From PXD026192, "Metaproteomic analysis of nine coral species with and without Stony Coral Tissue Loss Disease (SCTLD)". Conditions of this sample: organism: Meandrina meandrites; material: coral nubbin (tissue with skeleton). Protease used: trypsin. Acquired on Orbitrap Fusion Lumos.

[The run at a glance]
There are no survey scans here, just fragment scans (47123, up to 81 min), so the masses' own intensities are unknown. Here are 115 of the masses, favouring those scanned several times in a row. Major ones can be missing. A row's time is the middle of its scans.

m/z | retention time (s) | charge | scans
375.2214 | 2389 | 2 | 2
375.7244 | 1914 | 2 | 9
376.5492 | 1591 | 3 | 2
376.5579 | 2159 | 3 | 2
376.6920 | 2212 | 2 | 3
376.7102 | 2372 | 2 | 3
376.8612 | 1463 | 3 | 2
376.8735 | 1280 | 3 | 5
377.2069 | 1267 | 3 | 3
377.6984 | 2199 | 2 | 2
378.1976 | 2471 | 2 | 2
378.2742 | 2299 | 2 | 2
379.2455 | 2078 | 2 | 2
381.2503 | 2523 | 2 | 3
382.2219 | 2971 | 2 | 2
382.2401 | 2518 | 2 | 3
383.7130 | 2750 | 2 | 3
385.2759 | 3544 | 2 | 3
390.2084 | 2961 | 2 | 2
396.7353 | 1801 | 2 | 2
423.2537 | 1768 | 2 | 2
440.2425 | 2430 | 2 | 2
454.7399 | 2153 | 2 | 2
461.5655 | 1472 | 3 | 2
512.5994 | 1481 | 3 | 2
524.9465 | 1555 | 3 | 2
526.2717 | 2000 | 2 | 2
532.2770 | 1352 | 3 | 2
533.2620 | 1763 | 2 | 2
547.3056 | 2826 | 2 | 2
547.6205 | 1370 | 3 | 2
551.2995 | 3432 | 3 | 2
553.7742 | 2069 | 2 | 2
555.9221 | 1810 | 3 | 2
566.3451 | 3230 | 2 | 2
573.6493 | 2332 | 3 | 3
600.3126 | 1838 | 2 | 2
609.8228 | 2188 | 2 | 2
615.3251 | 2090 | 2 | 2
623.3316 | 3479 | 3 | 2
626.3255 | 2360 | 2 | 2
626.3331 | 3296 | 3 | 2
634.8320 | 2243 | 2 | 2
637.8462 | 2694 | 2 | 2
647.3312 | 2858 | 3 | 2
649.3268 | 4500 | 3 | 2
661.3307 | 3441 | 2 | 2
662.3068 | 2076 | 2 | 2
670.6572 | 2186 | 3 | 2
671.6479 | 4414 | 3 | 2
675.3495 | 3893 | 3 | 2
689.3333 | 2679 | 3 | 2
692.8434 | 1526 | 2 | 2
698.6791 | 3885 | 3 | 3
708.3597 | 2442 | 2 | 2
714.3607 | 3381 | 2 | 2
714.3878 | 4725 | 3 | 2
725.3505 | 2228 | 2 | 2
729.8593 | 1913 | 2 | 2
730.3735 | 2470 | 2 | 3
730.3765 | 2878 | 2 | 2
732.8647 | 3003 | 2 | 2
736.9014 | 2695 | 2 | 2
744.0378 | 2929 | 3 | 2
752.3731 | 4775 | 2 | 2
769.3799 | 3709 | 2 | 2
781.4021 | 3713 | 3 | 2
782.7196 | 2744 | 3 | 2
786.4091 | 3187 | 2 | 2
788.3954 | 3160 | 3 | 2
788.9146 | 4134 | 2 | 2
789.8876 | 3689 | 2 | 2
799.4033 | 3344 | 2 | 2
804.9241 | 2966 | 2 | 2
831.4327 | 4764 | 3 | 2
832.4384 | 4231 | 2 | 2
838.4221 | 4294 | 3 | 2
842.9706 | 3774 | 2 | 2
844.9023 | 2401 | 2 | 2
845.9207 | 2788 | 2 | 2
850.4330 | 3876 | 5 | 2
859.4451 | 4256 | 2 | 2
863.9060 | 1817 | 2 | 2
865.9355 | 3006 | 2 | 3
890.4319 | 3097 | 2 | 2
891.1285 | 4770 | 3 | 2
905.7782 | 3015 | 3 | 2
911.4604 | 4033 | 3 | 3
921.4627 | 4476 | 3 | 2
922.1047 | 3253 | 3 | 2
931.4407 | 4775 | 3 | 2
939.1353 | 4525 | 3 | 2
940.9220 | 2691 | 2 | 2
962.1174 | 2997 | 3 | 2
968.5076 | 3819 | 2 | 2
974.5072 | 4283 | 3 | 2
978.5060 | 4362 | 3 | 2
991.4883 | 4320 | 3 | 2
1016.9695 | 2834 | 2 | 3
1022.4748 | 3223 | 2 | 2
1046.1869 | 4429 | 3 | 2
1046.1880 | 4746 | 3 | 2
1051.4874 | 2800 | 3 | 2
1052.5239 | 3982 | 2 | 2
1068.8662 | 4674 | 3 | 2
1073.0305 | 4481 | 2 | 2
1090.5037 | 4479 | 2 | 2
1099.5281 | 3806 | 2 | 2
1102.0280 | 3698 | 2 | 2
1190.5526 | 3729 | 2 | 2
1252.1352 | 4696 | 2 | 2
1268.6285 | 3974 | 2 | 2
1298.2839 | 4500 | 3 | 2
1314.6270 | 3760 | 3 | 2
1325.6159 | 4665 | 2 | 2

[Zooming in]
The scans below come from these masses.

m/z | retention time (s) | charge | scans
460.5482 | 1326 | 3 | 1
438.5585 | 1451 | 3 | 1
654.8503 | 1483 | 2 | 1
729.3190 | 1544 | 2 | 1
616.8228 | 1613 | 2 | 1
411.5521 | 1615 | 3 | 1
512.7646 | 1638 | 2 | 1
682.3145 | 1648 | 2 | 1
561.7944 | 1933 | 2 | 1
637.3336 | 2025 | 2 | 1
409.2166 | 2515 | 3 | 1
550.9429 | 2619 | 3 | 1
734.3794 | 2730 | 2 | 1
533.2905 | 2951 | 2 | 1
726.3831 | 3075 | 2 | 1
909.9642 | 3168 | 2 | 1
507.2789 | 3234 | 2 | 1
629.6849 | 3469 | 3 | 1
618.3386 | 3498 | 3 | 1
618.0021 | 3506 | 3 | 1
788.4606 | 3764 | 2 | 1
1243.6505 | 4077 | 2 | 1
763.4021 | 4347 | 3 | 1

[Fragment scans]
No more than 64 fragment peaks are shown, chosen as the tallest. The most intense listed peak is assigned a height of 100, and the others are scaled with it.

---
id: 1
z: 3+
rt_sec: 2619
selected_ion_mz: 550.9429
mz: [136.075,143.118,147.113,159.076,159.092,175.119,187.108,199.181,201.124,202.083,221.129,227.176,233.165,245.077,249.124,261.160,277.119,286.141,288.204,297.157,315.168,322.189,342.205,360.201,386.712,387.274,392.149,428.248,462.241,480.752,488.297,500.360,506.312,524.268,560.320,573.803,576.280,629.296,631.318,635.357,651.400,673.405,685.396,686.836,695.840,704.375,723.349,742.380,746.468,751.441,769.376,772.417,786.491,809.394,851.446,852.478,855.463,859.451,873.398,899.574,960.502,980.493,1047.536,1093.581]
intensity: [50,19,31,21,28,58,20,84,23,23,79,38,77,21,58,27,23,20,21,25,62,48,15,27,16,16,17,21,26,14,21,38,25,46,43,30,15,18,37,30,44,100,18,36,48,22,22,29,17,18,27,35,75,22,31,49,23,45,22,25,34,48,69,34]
Annotated peaks: 175.119: y1, 288.204: y2, 506.312: y4, 635.357: y5, 772.417: y6, 386.712: y6²⁺, 859.451: y7, 960.502: y8, 480.752: y8²⁺, 1047.536: y9, 524.268: y9²⁺, 573.803: y10²⁺, 631.318: y11²⁺, 695.840: y12²⁺, 769.376: y13²⁺, 261.160: b2, 686.836: y12-H2O²⁺, 233.165: a2, 392.149: internal FED
Plausible peptides:
1. LFEDVSTSHEAFLR, 99%

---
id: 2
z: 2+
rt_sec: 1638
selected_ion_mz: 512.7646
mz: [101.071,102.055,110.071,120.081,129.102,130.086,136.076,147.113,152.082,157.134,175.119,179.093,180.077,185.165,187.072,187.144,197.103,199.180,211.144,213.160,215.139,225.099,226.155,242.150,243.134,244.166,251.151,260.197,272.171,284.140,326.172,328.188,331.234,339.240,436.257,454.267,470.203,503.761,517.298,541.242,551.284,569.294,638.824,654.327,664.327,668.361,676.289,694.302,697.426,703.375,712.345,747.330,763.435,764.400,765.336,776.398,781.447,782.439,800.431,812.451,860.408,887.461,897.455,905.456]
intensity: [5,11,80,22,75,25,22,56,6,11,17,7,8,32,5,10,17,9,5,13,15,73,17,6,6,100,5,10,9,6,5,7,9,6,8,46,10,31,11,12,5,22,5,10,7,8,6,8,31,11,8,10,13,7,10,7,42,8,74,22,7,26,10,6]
Annotated peaks: 147.113: y1, 260.197: y2, 331.234: y3, 517.298: y5, 703.375: y6, 800.431: y7, 887.461: y8, 225.099: b2, 694.302: b6, 765.336: b7, 129.102: y1-H2O, 130.086: y1-NH3, 676.289: b6-H2O, 747.330: b7-H2O, 860.408: b8-H2O, 197.103: a2, 503.761: precursor-H2O²⁺, 470.203: internal PWGE, 541.242: internal PWGEA, 654.327: internal PWGEAL, 102.055: Imm-E, 110.071: Imm-H
Plausible peptides:
1. HSPWGEALK, 99%

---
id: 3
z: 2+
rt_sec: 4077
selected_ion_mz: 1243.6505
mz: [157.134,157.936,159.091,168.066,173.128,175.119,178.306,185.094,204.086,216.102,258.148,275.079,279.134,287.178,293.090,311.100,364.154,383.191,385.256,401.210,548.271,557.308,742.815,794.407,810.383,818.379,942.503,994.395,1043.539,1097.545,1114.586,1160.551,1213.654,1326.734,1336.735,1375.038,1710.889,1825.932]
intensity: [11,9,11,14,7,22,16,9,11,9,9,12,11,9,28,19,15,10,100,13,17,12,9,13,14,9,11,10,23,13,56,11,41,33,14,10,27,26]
Annotated peaks: 175.119: y1, 385.256: y3, 557.308: y5, 942.503: y9, 1043.539: y10, 1114.586: y11, 1213.654: y12, 1326.734: y13, 1710.889: y18, 1825.932: y19, 401.210: b4, 548.271: b5, 1160.551: b12, 1097.545: y11-NH3, 383.191: b4-H2O, 157.134: a2
Plausible peptides:
1. AITDFIDGGGNVLVATNSAIGDPIR, 99%

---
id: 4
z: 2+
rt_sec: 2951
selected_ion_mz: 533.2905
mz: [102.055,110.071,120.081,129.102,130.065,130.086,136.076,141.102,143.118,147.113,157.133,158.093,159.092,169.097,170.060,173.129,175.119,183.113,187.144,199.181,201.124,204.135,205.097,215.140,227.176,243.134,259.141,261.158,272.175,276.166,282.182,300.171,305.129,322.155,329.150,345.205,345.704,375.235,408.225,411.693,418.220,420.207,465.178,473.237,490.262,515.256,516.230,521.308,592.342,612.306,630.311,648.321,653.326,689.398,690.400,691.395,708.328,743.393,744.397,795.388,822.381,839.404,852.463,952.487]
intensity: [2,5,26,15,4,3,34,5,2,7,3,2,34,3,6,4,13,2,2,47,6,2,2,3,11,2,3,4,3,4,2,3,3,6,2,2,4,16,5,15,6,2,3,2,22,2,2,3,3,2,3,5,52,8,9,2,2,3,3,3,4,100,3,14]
Annotated peaks: 175.119: y1, 276.166: y2, 375.235: y3, 490.262: y4, 653.326: y5, 839.404: y6, 420.207: y6²⁺, 952.487: y7, 227.176: b2, 158.093: y1-NH3, 259.141: y2-NH3, 473.237: y4-NH3, 822.381: y6-NH3, 411.693: y6-NH3²⁺, 199.181: a2, 173.129: internal VT-CO, 183.113: internal VT-H2O, 201.124: internal VT, 272.175: internal LW-CO, 300.171: internal LW, 465.178: internal WYD, 136.076: Imm-Y, 159.092: Imm-W
Plausible peptides:
1. LLWYDVTR, 99%

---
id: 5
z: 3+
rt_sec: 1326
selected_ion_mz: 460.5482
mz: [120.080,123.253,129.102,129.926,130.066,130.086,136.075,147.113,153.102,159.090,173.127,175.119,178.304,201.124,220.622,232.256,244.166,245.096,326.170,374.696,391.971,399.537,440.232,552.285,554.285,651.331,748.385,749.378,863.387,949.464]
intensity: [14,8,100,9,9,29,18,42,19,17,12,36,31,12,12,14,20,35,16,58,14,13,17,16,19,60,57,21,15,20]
Annotated peaks: 175.119: y1, 440.232: y4, 220.622: y4²⁺, 554.285: y5, 651.331: y6, 326.170: y6²⁺, 748.385: y7, 374.696: y7²⁺, 949.464: y9, 245.096: b2, 159.090: Imm-W
Plausible peptides:
1. PM(+15.99)WSNPPNHGAR, 98%

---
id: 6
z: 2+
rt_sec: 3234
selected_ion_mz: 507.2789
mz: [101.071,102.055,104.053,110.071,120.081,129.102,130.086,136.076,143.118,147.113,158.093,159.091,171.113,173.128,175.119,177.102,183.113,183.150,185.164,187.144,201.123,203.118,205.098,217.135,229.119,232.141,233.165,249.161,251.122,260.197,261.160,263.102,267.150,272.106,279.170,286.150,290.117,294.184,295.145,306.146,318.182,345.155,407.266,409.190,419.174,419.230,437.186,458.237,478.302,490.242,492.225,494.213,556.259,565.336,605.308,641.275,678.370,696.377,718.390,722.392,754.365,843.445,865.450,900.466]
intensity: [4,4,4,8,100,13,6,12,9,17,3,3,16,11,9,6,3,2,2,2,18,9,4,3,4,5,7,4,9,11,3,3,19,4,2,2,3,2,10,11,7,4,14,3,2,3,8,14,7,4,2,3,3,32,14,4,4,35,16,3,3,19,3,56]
Annotated peaks: 147.113: y1, 260.197: y2, 407.266: y3, 478.302: y4, 565.336: y5, 696.377: y6, 843.445: y7, 900.466: y8, 171.113: b2, 318.182: b3, 754.365: b7, 129.102: y1-H2O, 130.086: y1-NH3, 678.370: y6-H2O, 143.118: a2, 177.102: internal GF-CO, 205.098: internal GF, 233.165: internal FI-CO, 261.160: internal FI, 272.106: internal MSA-H2O, 290.117: internal MSA, 306.146: internal SAF, 419.230: internal SAFI, 437.186: internal FMSA, 104.053: Imm-M, 120.081: Imm-F
Plausible peptides:
1. LGFMSAFIK, 99%

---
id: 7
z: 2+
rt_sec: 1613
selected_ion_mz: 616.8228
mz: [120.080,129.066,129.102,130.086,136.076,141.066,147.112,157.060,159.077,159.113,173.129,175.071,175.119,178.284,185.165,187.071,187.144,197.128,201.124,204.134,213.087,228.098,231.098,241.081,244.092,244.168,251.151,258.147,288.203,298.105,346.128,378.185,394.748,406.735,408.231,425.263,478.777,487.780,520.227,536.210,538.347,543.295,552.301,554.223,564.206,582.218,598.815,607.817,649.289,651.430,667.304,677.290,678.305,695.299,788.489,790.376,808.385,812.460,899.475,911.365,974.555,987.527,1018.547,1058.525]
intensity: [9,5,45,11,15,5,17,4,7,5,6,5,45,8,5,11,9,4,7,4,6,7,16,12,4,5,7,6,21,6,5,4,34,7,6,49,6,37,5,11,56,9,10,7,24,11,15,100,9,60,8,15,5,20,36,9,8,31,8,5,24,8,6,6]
Annotated peaks: 175.119: y1, 288.203: y2, 425.263: y3, 538.347: y4, 651.430: y5, 788.489: y6, 394.748: y6²⁺, 974.555: y8, 487.780: y8²⁺, 552.301: y9²⁺, 582.218: b5, 695.299: b6, 808.385: b7, 1058.525: b9, 408.231: y3-NH3, 478.777: y8-H2O²⁺, 543.295: y9-H2O²⁺, 241.081: b2-H2O, 298.105: b3-H2O, 564.206: b5-H2O, 677.290: b6-H2O, 790.376: b7-H2O, 231.098: a2, 554.223: a5, 667.304: a6, 607.817: precursor-H2O²⁺, 159.077: internal EG-CO, 187.071: internal EG, 251.151: internal HL
Plausible peptides:
1. EEGEHLIHLR, 99%

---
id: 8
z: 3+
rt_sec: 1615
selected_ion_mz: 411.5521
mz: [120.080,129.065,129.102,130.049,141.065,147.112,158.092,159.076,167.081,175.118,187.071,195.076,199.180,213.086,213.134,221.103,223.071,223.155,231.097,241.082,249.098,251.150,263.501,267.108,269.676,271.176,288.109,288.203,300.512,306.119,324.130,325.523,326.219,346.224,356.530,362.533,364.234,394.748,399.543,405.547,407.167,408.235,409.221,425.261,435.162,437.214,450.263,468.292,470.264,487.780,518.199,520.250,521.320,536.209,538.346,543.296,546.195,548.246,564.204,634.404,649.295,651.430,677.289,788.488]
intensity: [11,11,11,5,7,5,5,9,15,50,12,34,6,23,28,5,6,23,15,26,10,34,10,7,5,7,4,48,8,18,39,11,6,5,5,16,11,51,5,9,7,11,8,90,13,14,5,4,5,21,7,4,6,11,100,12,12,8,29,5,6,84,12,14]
The same neutral mass as scan 7, in a different charge state and at about the same time. The peaks in common include that scan's y1, y2, y3, y4, y5, y6, y6²⁺ and y8²⁺.
Annotated peaks: 175.118: y1, 288.203: y2, 425.261: y3, 213.134: y3²⁺, 538.346: y4, 269.676: y4²⁺, 651.430: y5, 326.219: y5²⁺, 788.488: y6, 394.748: y6²⁺, 487.780: y8²⁺, 325.523: y8³⁺, 158.092: y1-NH3, 271.176: y2-NH3, 408.235: y3-NH3, 521.320: y4-NH3, 634.404: y5-NH3, 450.263: y7-H2O²⁺, 543.296: y9-H2O²⁺, 241.082: b2-H2O, 564.204: b5-H2O, 677.289: b6-H2O, 231.097: a2, 405.547: precursor-H2O³⁺, 159.076: internal EG-CO, 187.071: internal EG, 223.155: internal HL-CO, 249.098: internal EH-H2O, 251.150: internal HL, 267.108: internal EH, 306.119: internal GEH-H2O, 324.130: internal GEH, 364.234: internal HLI, 437.214: internal GEHL
Plausible peptides:
1. EEGEHLIHLR, 99%

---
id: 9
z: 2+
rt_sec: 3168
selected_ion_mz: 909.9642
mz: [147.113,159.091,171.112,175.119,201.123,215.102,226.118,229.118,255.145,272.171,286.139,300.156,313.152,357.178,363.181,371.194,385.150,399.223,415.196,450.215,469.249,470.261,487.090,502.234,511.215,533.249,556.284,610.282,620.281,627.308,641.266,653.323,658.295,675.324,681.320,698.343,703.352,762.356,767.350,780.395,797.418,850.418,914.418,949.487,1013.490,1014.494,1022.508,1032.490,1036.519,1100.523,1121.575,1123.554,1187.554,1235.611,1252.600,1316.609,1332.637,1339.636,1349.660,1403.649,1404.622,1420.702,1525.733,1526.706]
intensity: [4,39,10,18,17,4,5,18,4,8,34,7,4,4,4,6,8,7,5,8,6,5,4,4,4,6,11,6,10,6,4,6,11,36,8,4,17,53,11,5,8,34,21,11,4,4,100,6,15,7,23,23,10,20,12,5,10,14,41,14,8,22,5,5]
Annotated peaks: 175.119: y1, 1022.508: y8, 1121.575: y9, 1235.611: y10, 1349.660: y11, 675.324: y11²⁺, 171.112: b2, 470.261: b5, 698.343: b7, 797.418: b8, 1332.637: y11-NH3, 681.320: b7-NH3, 780.395: b8-NH3, 300.156: internal GIQ(+0.98), 357.178: internal IQ(+0.98)N
Plausible peptides:
1. IGGIQ(+0.98)NNVYTEGLHFR, 50%

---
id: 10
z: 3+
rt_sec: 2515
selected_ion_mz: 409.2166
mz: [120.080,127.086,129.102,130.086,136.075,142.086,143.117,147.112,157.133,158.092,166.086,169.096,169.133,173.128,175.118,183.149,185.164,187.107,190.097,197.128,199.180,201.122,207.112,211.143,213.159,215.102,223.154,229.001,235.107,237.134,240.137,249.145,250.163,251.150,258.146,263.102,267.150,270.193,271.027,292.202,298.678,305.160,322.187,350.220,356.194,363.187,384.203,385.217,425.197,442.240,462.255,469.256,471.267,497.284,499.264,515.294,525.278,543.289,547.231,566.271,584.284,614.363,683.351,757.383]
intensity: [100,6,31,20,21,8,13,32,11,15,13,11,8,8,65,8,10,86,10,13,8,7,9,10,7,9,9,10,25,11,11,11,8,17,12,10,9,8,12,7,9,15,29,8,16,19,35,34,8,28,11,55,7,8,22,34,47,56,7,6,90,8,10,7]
Annotated peaks: 175.118: y1, 322.187: y2, 469.256: y3, 584.284: y4, 270.193: b2, 385.217: b3, 442.240: b4, 757.383: b7, 158.092: y1-NH3, 305.160: y2-NH3, 566.271: y4-H2O, 127.086: b2-NH3²⁺, 258.146: internal GSI, 120.080: Imm-F
Plausible peptides:
1. RLDGSIDFFR, 98%

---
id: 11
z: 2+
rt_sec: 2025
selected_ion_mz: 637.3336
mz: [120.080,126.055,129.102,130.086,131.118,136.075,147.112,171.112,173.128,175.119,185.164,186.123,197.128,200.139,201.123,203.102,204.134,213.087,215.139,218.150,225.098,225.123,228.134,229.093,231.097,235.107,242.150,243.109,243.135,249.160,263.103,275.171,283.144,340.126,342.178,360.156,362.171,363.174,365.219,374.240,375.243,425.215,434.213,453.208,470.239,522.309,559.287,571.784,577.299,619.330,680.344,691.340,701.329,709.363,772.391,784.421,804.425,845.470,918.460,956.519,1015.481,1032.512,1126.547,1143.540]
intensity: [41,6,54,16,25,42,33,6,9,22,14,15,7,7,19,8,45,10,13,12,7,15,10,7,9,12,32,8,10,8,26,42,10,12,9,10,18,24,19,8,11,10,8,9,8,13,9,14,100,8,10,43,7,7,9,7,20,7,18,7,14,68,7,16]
Annotated peaks: 147.112: y1, 218.150: y2, 365.219: y3, 577.299: y5, 691.340: y6, 804.425: y7, 918.460: y8, 1032.512: y9, 242.150: b2, 470.239: b4, 129.102: y1-H2O, 130.086: y1-NH3, 200.139: y2-H2O, 201.123: y2-NH3, 559.287: y5-H2O, 1015.481: y9-NH3, 1143.540: y10-NH3, 571.784: y10-H2O²⁺, 225.123: b2-NH3, 453.208: b4-NH3, 213.087: internal PD, 228.134: internal NL, 229.093: internal NN, 235.107: internal DF-CO, 243.109: internal QN, 263.103: internal DF, 342.178: internal NNL, 360.156: internal PDF, 120.080: Imm-F
Plausible peptides:
1. IQNNLNPDFAK, 99%

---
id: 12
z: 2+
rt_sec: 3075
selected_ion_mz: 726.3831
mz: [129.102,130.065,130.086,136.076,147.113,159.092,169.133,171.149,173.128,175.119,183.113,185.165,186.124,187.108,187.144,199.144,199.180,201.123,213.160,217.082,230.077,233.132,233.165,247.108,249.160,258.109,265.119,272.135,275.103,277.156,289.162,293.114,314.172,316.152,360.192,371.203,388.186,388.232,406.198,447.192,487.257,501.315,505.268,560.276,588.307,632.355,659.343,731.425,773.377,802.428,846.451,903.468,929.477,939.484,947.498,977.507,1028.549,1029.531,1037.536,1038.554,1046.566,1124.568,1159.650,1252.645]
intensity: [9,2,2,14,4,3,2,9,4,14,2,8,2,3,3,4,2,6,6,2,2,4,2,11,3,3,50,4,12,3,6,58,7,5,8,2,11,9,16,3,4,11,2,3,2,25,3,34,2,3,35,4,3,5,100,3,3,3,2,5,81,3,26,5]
Annotated peaks: 175.119: y1, 289.162: y2, 388.232: y3, 501.315: y4, 632.355: y5, 731.425: y6, 846.451: y7, 947.498: y8, 1046.566: y9, 1159.650: y10, 293.114: b2, 406.198: b3, 505.268: b4, 272.135: y2-NH3, 371.203: y3-NH3, 1028.549: y9-H2O, 275.103: b2-H2O, 388.186: b3-H2O, 487.257: b4-H2O, 588.307: b5-H2O, 265.119: a2, 173.128: internal VT-CO, 183.113: internal VT-H2O, 185.165: internal IV-CO, 201.123: internal VT, 213.160: internal IV, 217.082: internal TD, 249.160: internal YI-CO, 277.156: internal YI, 316.152: internal VTD, 447.192: internal TDVM, 136.076: Imm-Y
Plausible peptides:
1. EYIVTDVMIVNR, 99%

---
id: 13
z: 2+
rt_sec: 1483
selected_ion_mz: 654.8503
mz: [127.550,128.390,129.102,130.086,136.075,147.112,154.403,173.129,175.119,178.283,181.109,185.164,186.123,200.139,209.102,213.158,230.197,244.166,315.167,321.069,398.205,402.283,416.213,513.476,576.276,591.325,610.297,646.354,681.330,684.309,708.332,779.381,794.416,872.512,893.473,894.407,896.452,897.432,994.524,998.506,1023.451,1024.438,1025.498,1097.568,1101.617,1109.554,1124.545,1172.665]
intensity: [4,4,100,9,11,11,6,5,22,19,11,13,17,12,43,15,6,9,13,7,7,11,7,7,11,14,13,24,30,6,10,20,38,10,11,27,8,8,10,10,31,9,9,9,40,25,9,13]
Annotated peaks: 175.119: y1, 610.297: y6, 681.330: y7, 794.416: y8, 893.473: y9, 994.524: y10, 1109.554: y11, 200.139: b2, 315.167: b3, 416.213: b4, 398.205: b4-H2O, 136.075: Imm-Y
Plausible peptides:
1. AKN(+0.98)TVIATGGYGR, 99%

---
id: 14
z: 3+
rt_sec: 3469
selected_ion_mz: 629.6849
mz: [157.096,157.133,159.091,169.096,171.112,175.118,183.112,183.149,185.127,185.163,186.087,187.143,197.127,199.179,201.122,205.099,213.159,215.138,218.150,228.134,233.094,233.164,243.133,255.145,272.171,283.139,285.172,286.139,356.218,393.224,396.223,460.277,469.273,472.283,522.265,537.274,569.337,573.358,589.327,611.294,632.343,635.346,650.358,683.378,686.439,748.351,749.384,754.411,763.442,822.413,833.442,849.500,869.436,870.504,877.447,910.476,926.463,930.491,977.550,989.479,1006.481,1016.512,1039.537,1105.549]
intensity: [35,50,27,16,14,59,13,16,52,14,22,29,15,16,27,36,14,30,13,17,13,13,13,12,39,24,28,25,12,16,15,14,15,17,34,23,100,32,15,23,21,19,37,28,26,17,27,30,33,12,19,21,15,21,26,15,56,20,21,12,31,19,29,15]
Annotated peaks: 218.150: y2, 460.277: y4, 573.358: y5, 686.439: y6, 849.500: y7, 977.550: y8, 171.112: b2, 537.274: b5, 650.358: b6, 763.442: b7, 910.476: b8, 201.122: y2-NH3, 632.343: b6-H2O
Plausible peptides:
1. VAHQTIIM(+15.99)QYILELAK, 99%

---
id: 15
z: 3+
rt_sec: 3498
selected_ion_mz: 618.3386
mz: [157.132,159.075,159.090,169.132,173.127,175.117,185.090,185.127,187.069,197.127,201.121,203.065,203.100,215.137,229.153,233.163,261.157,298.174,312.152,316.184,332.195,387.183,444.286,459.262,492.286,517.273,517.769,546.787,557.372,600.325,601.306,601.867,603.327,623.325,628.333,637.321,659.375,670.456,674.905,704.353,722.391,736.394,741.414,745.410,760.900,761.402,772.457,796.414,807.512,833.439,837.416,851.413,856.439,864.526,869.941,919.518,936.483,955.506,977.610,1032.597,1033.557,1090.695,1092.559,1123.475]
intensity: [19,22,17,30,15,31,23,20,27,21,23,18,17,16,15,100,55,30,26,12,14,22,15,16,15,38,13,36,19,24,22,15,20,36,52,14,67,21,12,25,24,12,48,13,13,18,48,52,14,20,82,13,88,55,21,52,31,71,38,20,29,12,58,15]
Annotated peaks: 175.117: y1, 628.333: y5, 741.414: y6, 856.439: y7, 955.506: y8, 1092.559: y9, 546.787: y9²⁺, 603.327: y10²⁺, 704.353: y12²⁺, 760.900: y13²⁺, 796.414: y14²⁺, 869.941: y15²⁺, 261.157: b2, 332.195: b3, 233.163: a2, 387.183: internal AISD, 761.402: y13²⁺ M+1
Plausible peptides:
1. IFAISDIHVDIPENLR with an M+1 precursor, 99%

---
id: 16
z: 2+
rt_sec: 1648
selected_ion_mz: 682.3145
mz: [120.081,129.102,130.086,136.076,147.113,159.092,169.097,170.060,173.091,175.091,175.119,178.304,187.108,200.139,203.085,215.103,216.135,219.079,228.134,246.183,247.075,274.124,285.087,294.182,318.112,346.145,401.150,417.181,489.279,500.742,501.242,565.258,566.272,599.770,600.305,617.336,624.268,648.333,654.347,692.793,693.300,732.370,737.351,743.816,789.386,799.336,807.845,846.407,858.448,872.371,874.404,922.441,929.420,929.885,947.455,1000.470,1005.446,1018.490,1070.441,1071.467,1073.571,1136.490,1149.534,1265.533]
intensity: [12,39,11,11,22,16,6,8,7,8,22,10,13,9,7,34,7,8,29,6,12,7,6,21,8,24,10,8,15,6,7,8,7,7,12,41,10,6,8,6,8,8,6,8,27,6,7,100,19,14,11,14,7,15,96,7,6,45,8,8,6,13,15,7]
Annotated peaks: 175.119: y1, 489.279: y5, 617.336: y6, 732.370: y7, 789.386: y8, 846.407: y9, 947.455: y10, 1018.490: y11, 1149.534: y12, 215.103: b2, 346.145: b3, 417.181: b4, 600.305: y6-NH3, 500.742: y11-H2O²⁺, 501.242: y11-NH3²⁺, 566.272: y12-H2O²⁺, 624.268: y13-NH3²⁺, 187.108: a2, 173.091: internal AT, 175.091: internal MA-CO, 203.085: internal MA, 219.079: internal DM-CO, 247.075: internal DM, 318.112: internal DMA
Plausible peptides:
1. VDMATGGDQGGSIR, 99%

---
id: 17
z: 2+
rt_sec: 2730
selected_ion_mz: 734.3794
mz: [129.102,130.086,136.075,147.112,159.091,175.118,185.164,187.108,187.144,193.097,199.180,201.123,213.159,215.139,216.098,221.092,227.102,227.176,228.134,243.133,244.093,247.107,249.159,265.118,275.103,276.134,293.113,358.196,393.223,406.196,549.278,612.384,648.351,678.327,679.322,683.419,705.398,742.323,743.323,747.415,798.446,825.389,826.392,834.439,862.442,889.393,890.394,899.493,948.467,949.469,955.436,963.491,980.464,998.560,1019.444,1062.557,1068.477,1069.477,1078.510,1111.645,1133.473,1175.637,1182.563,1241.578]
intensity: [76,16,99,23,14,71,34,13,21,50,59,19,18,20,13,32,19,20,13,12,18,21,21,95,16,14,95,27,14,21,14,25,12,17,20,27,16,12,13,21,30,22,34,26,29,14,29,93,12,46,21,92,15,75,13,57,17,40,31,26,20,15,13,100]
Relative to scan 12, this peptide measures about 15.99 Da heavier. Shared peaks include scan 12's b2, b3 and y1. Moved by the same mass: scan 12's y5 to 648.351, y6 to 747.415, y7 to 862.442, y8 to 963.491, y9 to 1062.557.
Annotated peaks: 175.118: y1, 648.351: y5, 747.415: y6, 862.442: y7, 963.491: y8, 1062.557: y9, 1175.637: y10, 293.113: b2, 406.196: b3, 683.419: y6-CH4SO, 798.446: y7-CH4SO, 899.493: y8-CH4SO, 998.560: y9-CH4SO, 1111.645: y10-CH4SO, 275.103: b2-H2O, 265.118: a2, 136.075: Imm-Y
Plausible peptides:
1. EYIVTDVM(+15.99)IVNR, 99%

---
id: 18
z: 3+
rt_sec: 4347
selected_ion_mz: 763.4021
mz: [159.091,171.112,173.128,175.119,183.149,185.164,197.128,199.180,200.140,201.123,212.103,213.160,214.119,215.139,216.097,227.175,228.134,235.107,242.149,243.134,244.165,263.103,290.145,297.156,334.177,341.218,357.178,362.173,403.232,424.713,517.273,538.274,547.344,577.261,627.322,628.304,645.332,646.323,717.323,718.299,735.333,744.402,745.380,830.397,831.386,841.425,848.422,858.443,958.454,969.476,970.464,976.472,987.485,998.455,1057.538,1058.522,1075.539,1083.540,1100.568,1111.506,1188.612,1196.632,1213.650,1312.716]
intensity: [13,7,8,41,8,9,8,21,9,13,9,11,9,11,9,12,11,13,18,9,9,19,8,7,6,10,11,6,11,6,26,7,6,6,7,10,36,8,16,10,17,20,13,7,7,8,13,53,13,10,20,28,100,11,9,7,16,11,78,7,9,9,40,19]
Annotated peaks: 175.119: y1, 290.145: y2, 403.232: y3, 517.273: y4, 645.332: y5, 744.402: y6, 858.443: y7, 987.485: y8, 1100.568: y9, 1213.650: y10, 1312.716: y11, 263.103: b2, 362.173: b3, 577.261: b5, 735.333: b7, 848.422: b8, 976.472: b9, 1075.539: b10, 627.322: y5-H2O, 628.304: y5-NH3, 969.476: y8-H2O, 970.464: y8-NH3, 1083.540: y9-NH3, 1196.632: y10-NH3, 717.323: b7-H2O, 718.299: b7-NH3, 830.397: b8-H2O, 831.386: b8-NH3, 958.454: b9-H2O, 1057.538: b10-H2O, 1058.522: b10-NH3, 235.107: a2, 334.177: a3, 185.164: internal VL-CO, 199.180: internal LI-CO, 200.140: internal QV-CO, 213.160: internal VL, 214.119: internal VN, 215.139: internal IE-CO, 216.097: internal NT, 227.175: internal LI, 228.134: internal QV, 242.149: internal IQ, 243.134: internal IE, 341.218: internal IQV, 357.178: internal IEN
Plausible peptides:
1. FDVNTSAIQVLIENVQNLDR, 99%

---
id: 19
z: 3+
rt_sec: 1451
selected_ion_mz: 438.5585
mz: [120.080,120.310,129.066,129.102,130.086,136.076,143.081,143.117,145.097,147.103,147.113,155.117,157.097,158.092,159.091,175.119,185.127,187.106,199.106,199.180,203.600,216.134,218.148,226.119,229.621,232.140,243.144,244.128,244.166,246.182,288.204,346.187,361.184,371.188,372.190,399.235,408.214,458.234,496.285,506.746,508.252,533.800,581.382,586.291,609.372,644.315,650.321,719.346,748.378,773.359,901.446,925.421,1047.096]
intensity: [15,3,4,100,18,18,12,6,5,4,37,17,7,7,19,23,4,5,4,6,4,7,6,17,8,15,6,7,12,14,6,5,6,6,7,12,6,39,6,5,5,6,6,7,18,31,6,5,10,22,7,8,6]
Annotated peaks: 175.119: y1, 232.140: y2, 361.184: y3, 458.234: y4, 229.621: y4²⁺, 644.315: y5, 773.359: y6, 901.446: y7, 508.252: y8²⁺, 372.190: y9³⁺, 586.291: y10²⁺, 143.081: b2, 158.092: y1-NH3, 399.235: internal GVNK, 159.091: Imm-W
Plausible peptides:
1. AAGVNKEWPEGR, 99%

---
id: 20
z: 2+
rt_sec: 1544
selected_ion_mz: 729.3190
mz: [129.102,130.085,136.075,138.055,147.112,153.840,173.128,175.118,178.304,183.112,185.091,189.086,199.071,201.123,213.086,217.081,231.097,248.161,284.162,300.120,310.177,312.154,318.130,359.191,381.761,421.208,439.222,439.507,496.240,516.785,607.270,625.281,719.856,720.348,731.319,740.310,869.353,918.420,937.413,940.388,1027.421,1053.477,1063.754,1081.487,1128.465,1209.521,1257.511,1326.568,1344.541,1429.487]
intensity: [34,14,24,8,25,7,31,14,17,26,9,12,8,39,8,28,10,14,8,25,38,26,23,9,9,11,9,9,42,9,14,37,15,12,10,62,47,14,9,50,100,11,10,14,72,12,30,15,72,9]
Annotated peaks: 147.112: y1, 310.177: y2, 439.222: y3, 496.240: y4, 625.281: y5, 740.310: y6, 869.353: y7, 940.388: y8, 1027.421: y9, 1128.465: y10, 1257.511: y11, 1344.541: y12, 201.123: b2, 129.102: y1-H2O, 130.085: y1-NH3, 421.208: y3-H2O, 607.270: y5-H2O, 183.112: b2-H2O, 312.154: b3-H2O, 173.128: a2, 189.086: internal TS, 199.071: internal SE-H2O, 213.086: internal ET-H2O, 217.081: internal SE, 231.097: internal ET, 300.120: internal SET-H2O, 318.130: internal SET, 136.075: Imm-Y
Plausible peptides:
1. ISETSAEDEGEYK, 99%

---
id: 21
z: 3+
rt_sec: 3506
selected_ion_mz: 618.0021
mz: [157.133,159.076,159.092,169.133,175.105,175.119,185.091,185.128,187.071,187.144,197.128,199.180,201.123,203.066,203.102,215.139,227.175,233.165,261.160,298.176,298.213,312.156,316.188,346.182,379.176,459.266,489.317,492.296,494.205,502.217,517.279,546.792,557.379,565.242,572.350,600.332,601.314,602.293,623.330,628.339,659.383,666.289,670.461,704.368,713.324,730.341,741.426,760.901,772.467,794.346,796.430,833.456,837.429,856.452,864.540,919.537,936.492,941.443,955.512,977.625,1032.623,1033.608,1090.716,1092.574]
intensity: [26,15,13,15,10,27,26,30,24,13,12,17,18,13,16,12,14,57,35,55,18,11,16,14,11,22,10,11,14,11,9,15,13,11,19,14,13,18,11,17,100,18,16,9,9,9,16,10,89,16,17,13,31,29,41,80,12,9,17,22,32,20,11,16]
Annotated peaks: 175.119: y1, 628.339: y5, 741.426: y6, 856.452: y7, 955.512: y8, 1092.574: y9, 546.792: y9²⁺, 704.368: y12²⁺, 760.901: y13²⁺, 796.430: y14²⁺, 261.160: b2, 233.165: a2
Plausible peptides:
1. IFAISDIHVDIPENLR, 99%

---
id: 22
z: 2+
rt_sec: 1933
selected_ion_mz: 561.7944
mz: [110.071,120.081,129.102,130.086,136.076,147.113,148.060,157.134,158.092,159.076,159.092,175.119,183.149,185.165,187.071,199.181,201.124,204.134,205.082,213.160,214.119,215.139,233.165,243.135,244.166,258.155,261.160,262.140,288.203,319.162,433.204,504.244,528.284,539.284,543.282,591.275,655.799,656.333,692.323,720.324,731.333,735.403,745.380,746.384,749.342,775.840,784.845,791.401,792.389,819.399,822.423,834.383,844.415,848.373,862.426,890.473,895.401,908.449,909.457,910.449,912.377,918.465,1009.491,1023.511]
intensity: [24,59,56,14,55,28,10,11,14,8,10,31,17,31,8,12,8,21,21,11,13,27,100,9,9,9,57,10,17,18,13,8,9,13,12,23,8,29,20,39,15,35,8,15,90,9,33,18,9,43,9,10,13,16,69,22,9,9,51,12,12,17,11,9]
Annotated peaks: 147.113: y1, 204.134: y2, 319.162: y3, 433.204: y4, 504.244: y5, 591.275: y6, 692.323: y7, 749.342: y8, 862.426: y9, 1009.491: y10, 261.160: b2, 129.102: y1-H2O, 130.086: y1-NH3, 731.333: y8-H2O, 844.415: y9-H2O, 233.165: a2, 120.081: Imm-F
Plausible peptides:
1. LFIGTSANDGK, 99%

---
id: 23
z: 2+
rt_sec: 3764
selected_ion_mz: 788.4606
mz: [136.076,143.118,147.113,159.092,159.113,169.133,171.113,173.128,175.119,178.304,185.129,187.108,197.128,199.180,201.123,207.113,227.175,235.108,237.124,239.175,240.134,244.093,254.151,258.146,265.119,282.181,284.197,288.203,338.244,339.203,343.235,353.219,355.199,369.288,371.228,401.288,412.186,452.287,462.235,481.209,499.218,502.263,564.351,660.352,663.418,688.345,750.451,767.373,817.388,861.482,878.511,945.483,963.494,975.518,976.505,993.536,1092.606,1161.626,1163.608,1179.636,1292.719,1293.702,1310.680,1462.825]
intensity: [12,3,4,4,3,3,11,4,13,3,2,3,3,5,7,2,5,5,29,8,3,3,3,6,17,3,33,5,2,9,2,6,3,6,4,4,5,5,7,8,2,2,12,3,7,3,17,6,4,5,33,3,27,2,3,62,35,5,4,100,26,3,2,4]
Annotated peaks: 175.119: y1, 288.203: y2, 401.288: y3, 564.351: y4, 663.418: y5, 750.451: y6, 878.511: y7, 993.536: y8, 1092.606: y9, 1179.636: y10, 1292.719: y11, 1462.825: y13, 171.113: b2, 284.197: b3, 861.482: y7-NH3, 975.518: y8-H2O, 976.505: y8-NH3, 1161.626: y10-H2O, 143.118: a2, 159.113: internal SV-CO, 173.128: internal LS-CO, 187.108: internal SV, 199.180: internal LL-CO, 201.123: internal LS, 227.175: internal LL, 244.093: internal DQ, 371.228: internal GLLS, 136.076: Imm-Y
Plausible peptides:
1. LGLLSVDQSVYLLR, 99%

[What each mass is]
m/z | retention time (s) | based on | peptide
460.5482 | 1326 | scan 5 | PM(+15.99)WSNPPNHGAR
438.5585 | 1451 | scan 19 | AAGVNKEWPEGR
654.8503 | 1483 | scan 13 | AKN(+0.98)TVIATGGYGR
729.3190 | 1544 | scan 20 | ISETSAEDEGEYK
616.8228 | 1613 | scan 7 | EEGEHLIHLR
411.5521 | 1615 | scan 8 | EEGEHLIHLR
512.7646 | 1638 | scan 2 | HSPWGEALK
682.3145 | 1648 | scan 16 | VDMATGGDQGGSIR
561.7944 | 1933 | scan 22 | LFIGTSANDGK
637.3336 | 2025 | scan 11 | IQNNLNPDFAK
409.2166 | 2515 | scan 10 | RLDGSIDFFR
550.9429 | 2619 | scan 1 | LFEDVSTSHEAFLR
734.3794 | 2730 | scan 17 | EYIVTDVM(+15.99)IVNR
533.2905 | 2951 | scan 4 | LLWYDVTR
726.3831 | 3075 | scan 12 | EYIVTDVMIVNR
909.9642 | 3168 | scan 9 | IGGIQ(+0.98)NNVYTEGLHFR (only a guess)
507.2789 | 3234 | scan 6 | LGFMSAFIK
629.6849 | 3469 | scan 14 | VAHQTIIM(+15.99)QYILELAK
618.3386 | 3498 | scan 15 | IFAISDIHVDIPENLR with an M+1 precursor
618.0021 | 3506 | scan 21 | IFAISDIHVDIPENLR
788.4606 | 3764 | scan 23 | LGLLSVDQSVYLLR
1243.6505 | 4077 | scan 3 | AITDFIDGGGNVLVATNSAIGDPIR
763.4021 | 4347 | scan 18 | FDVNTSAIQVLIENVQNLDR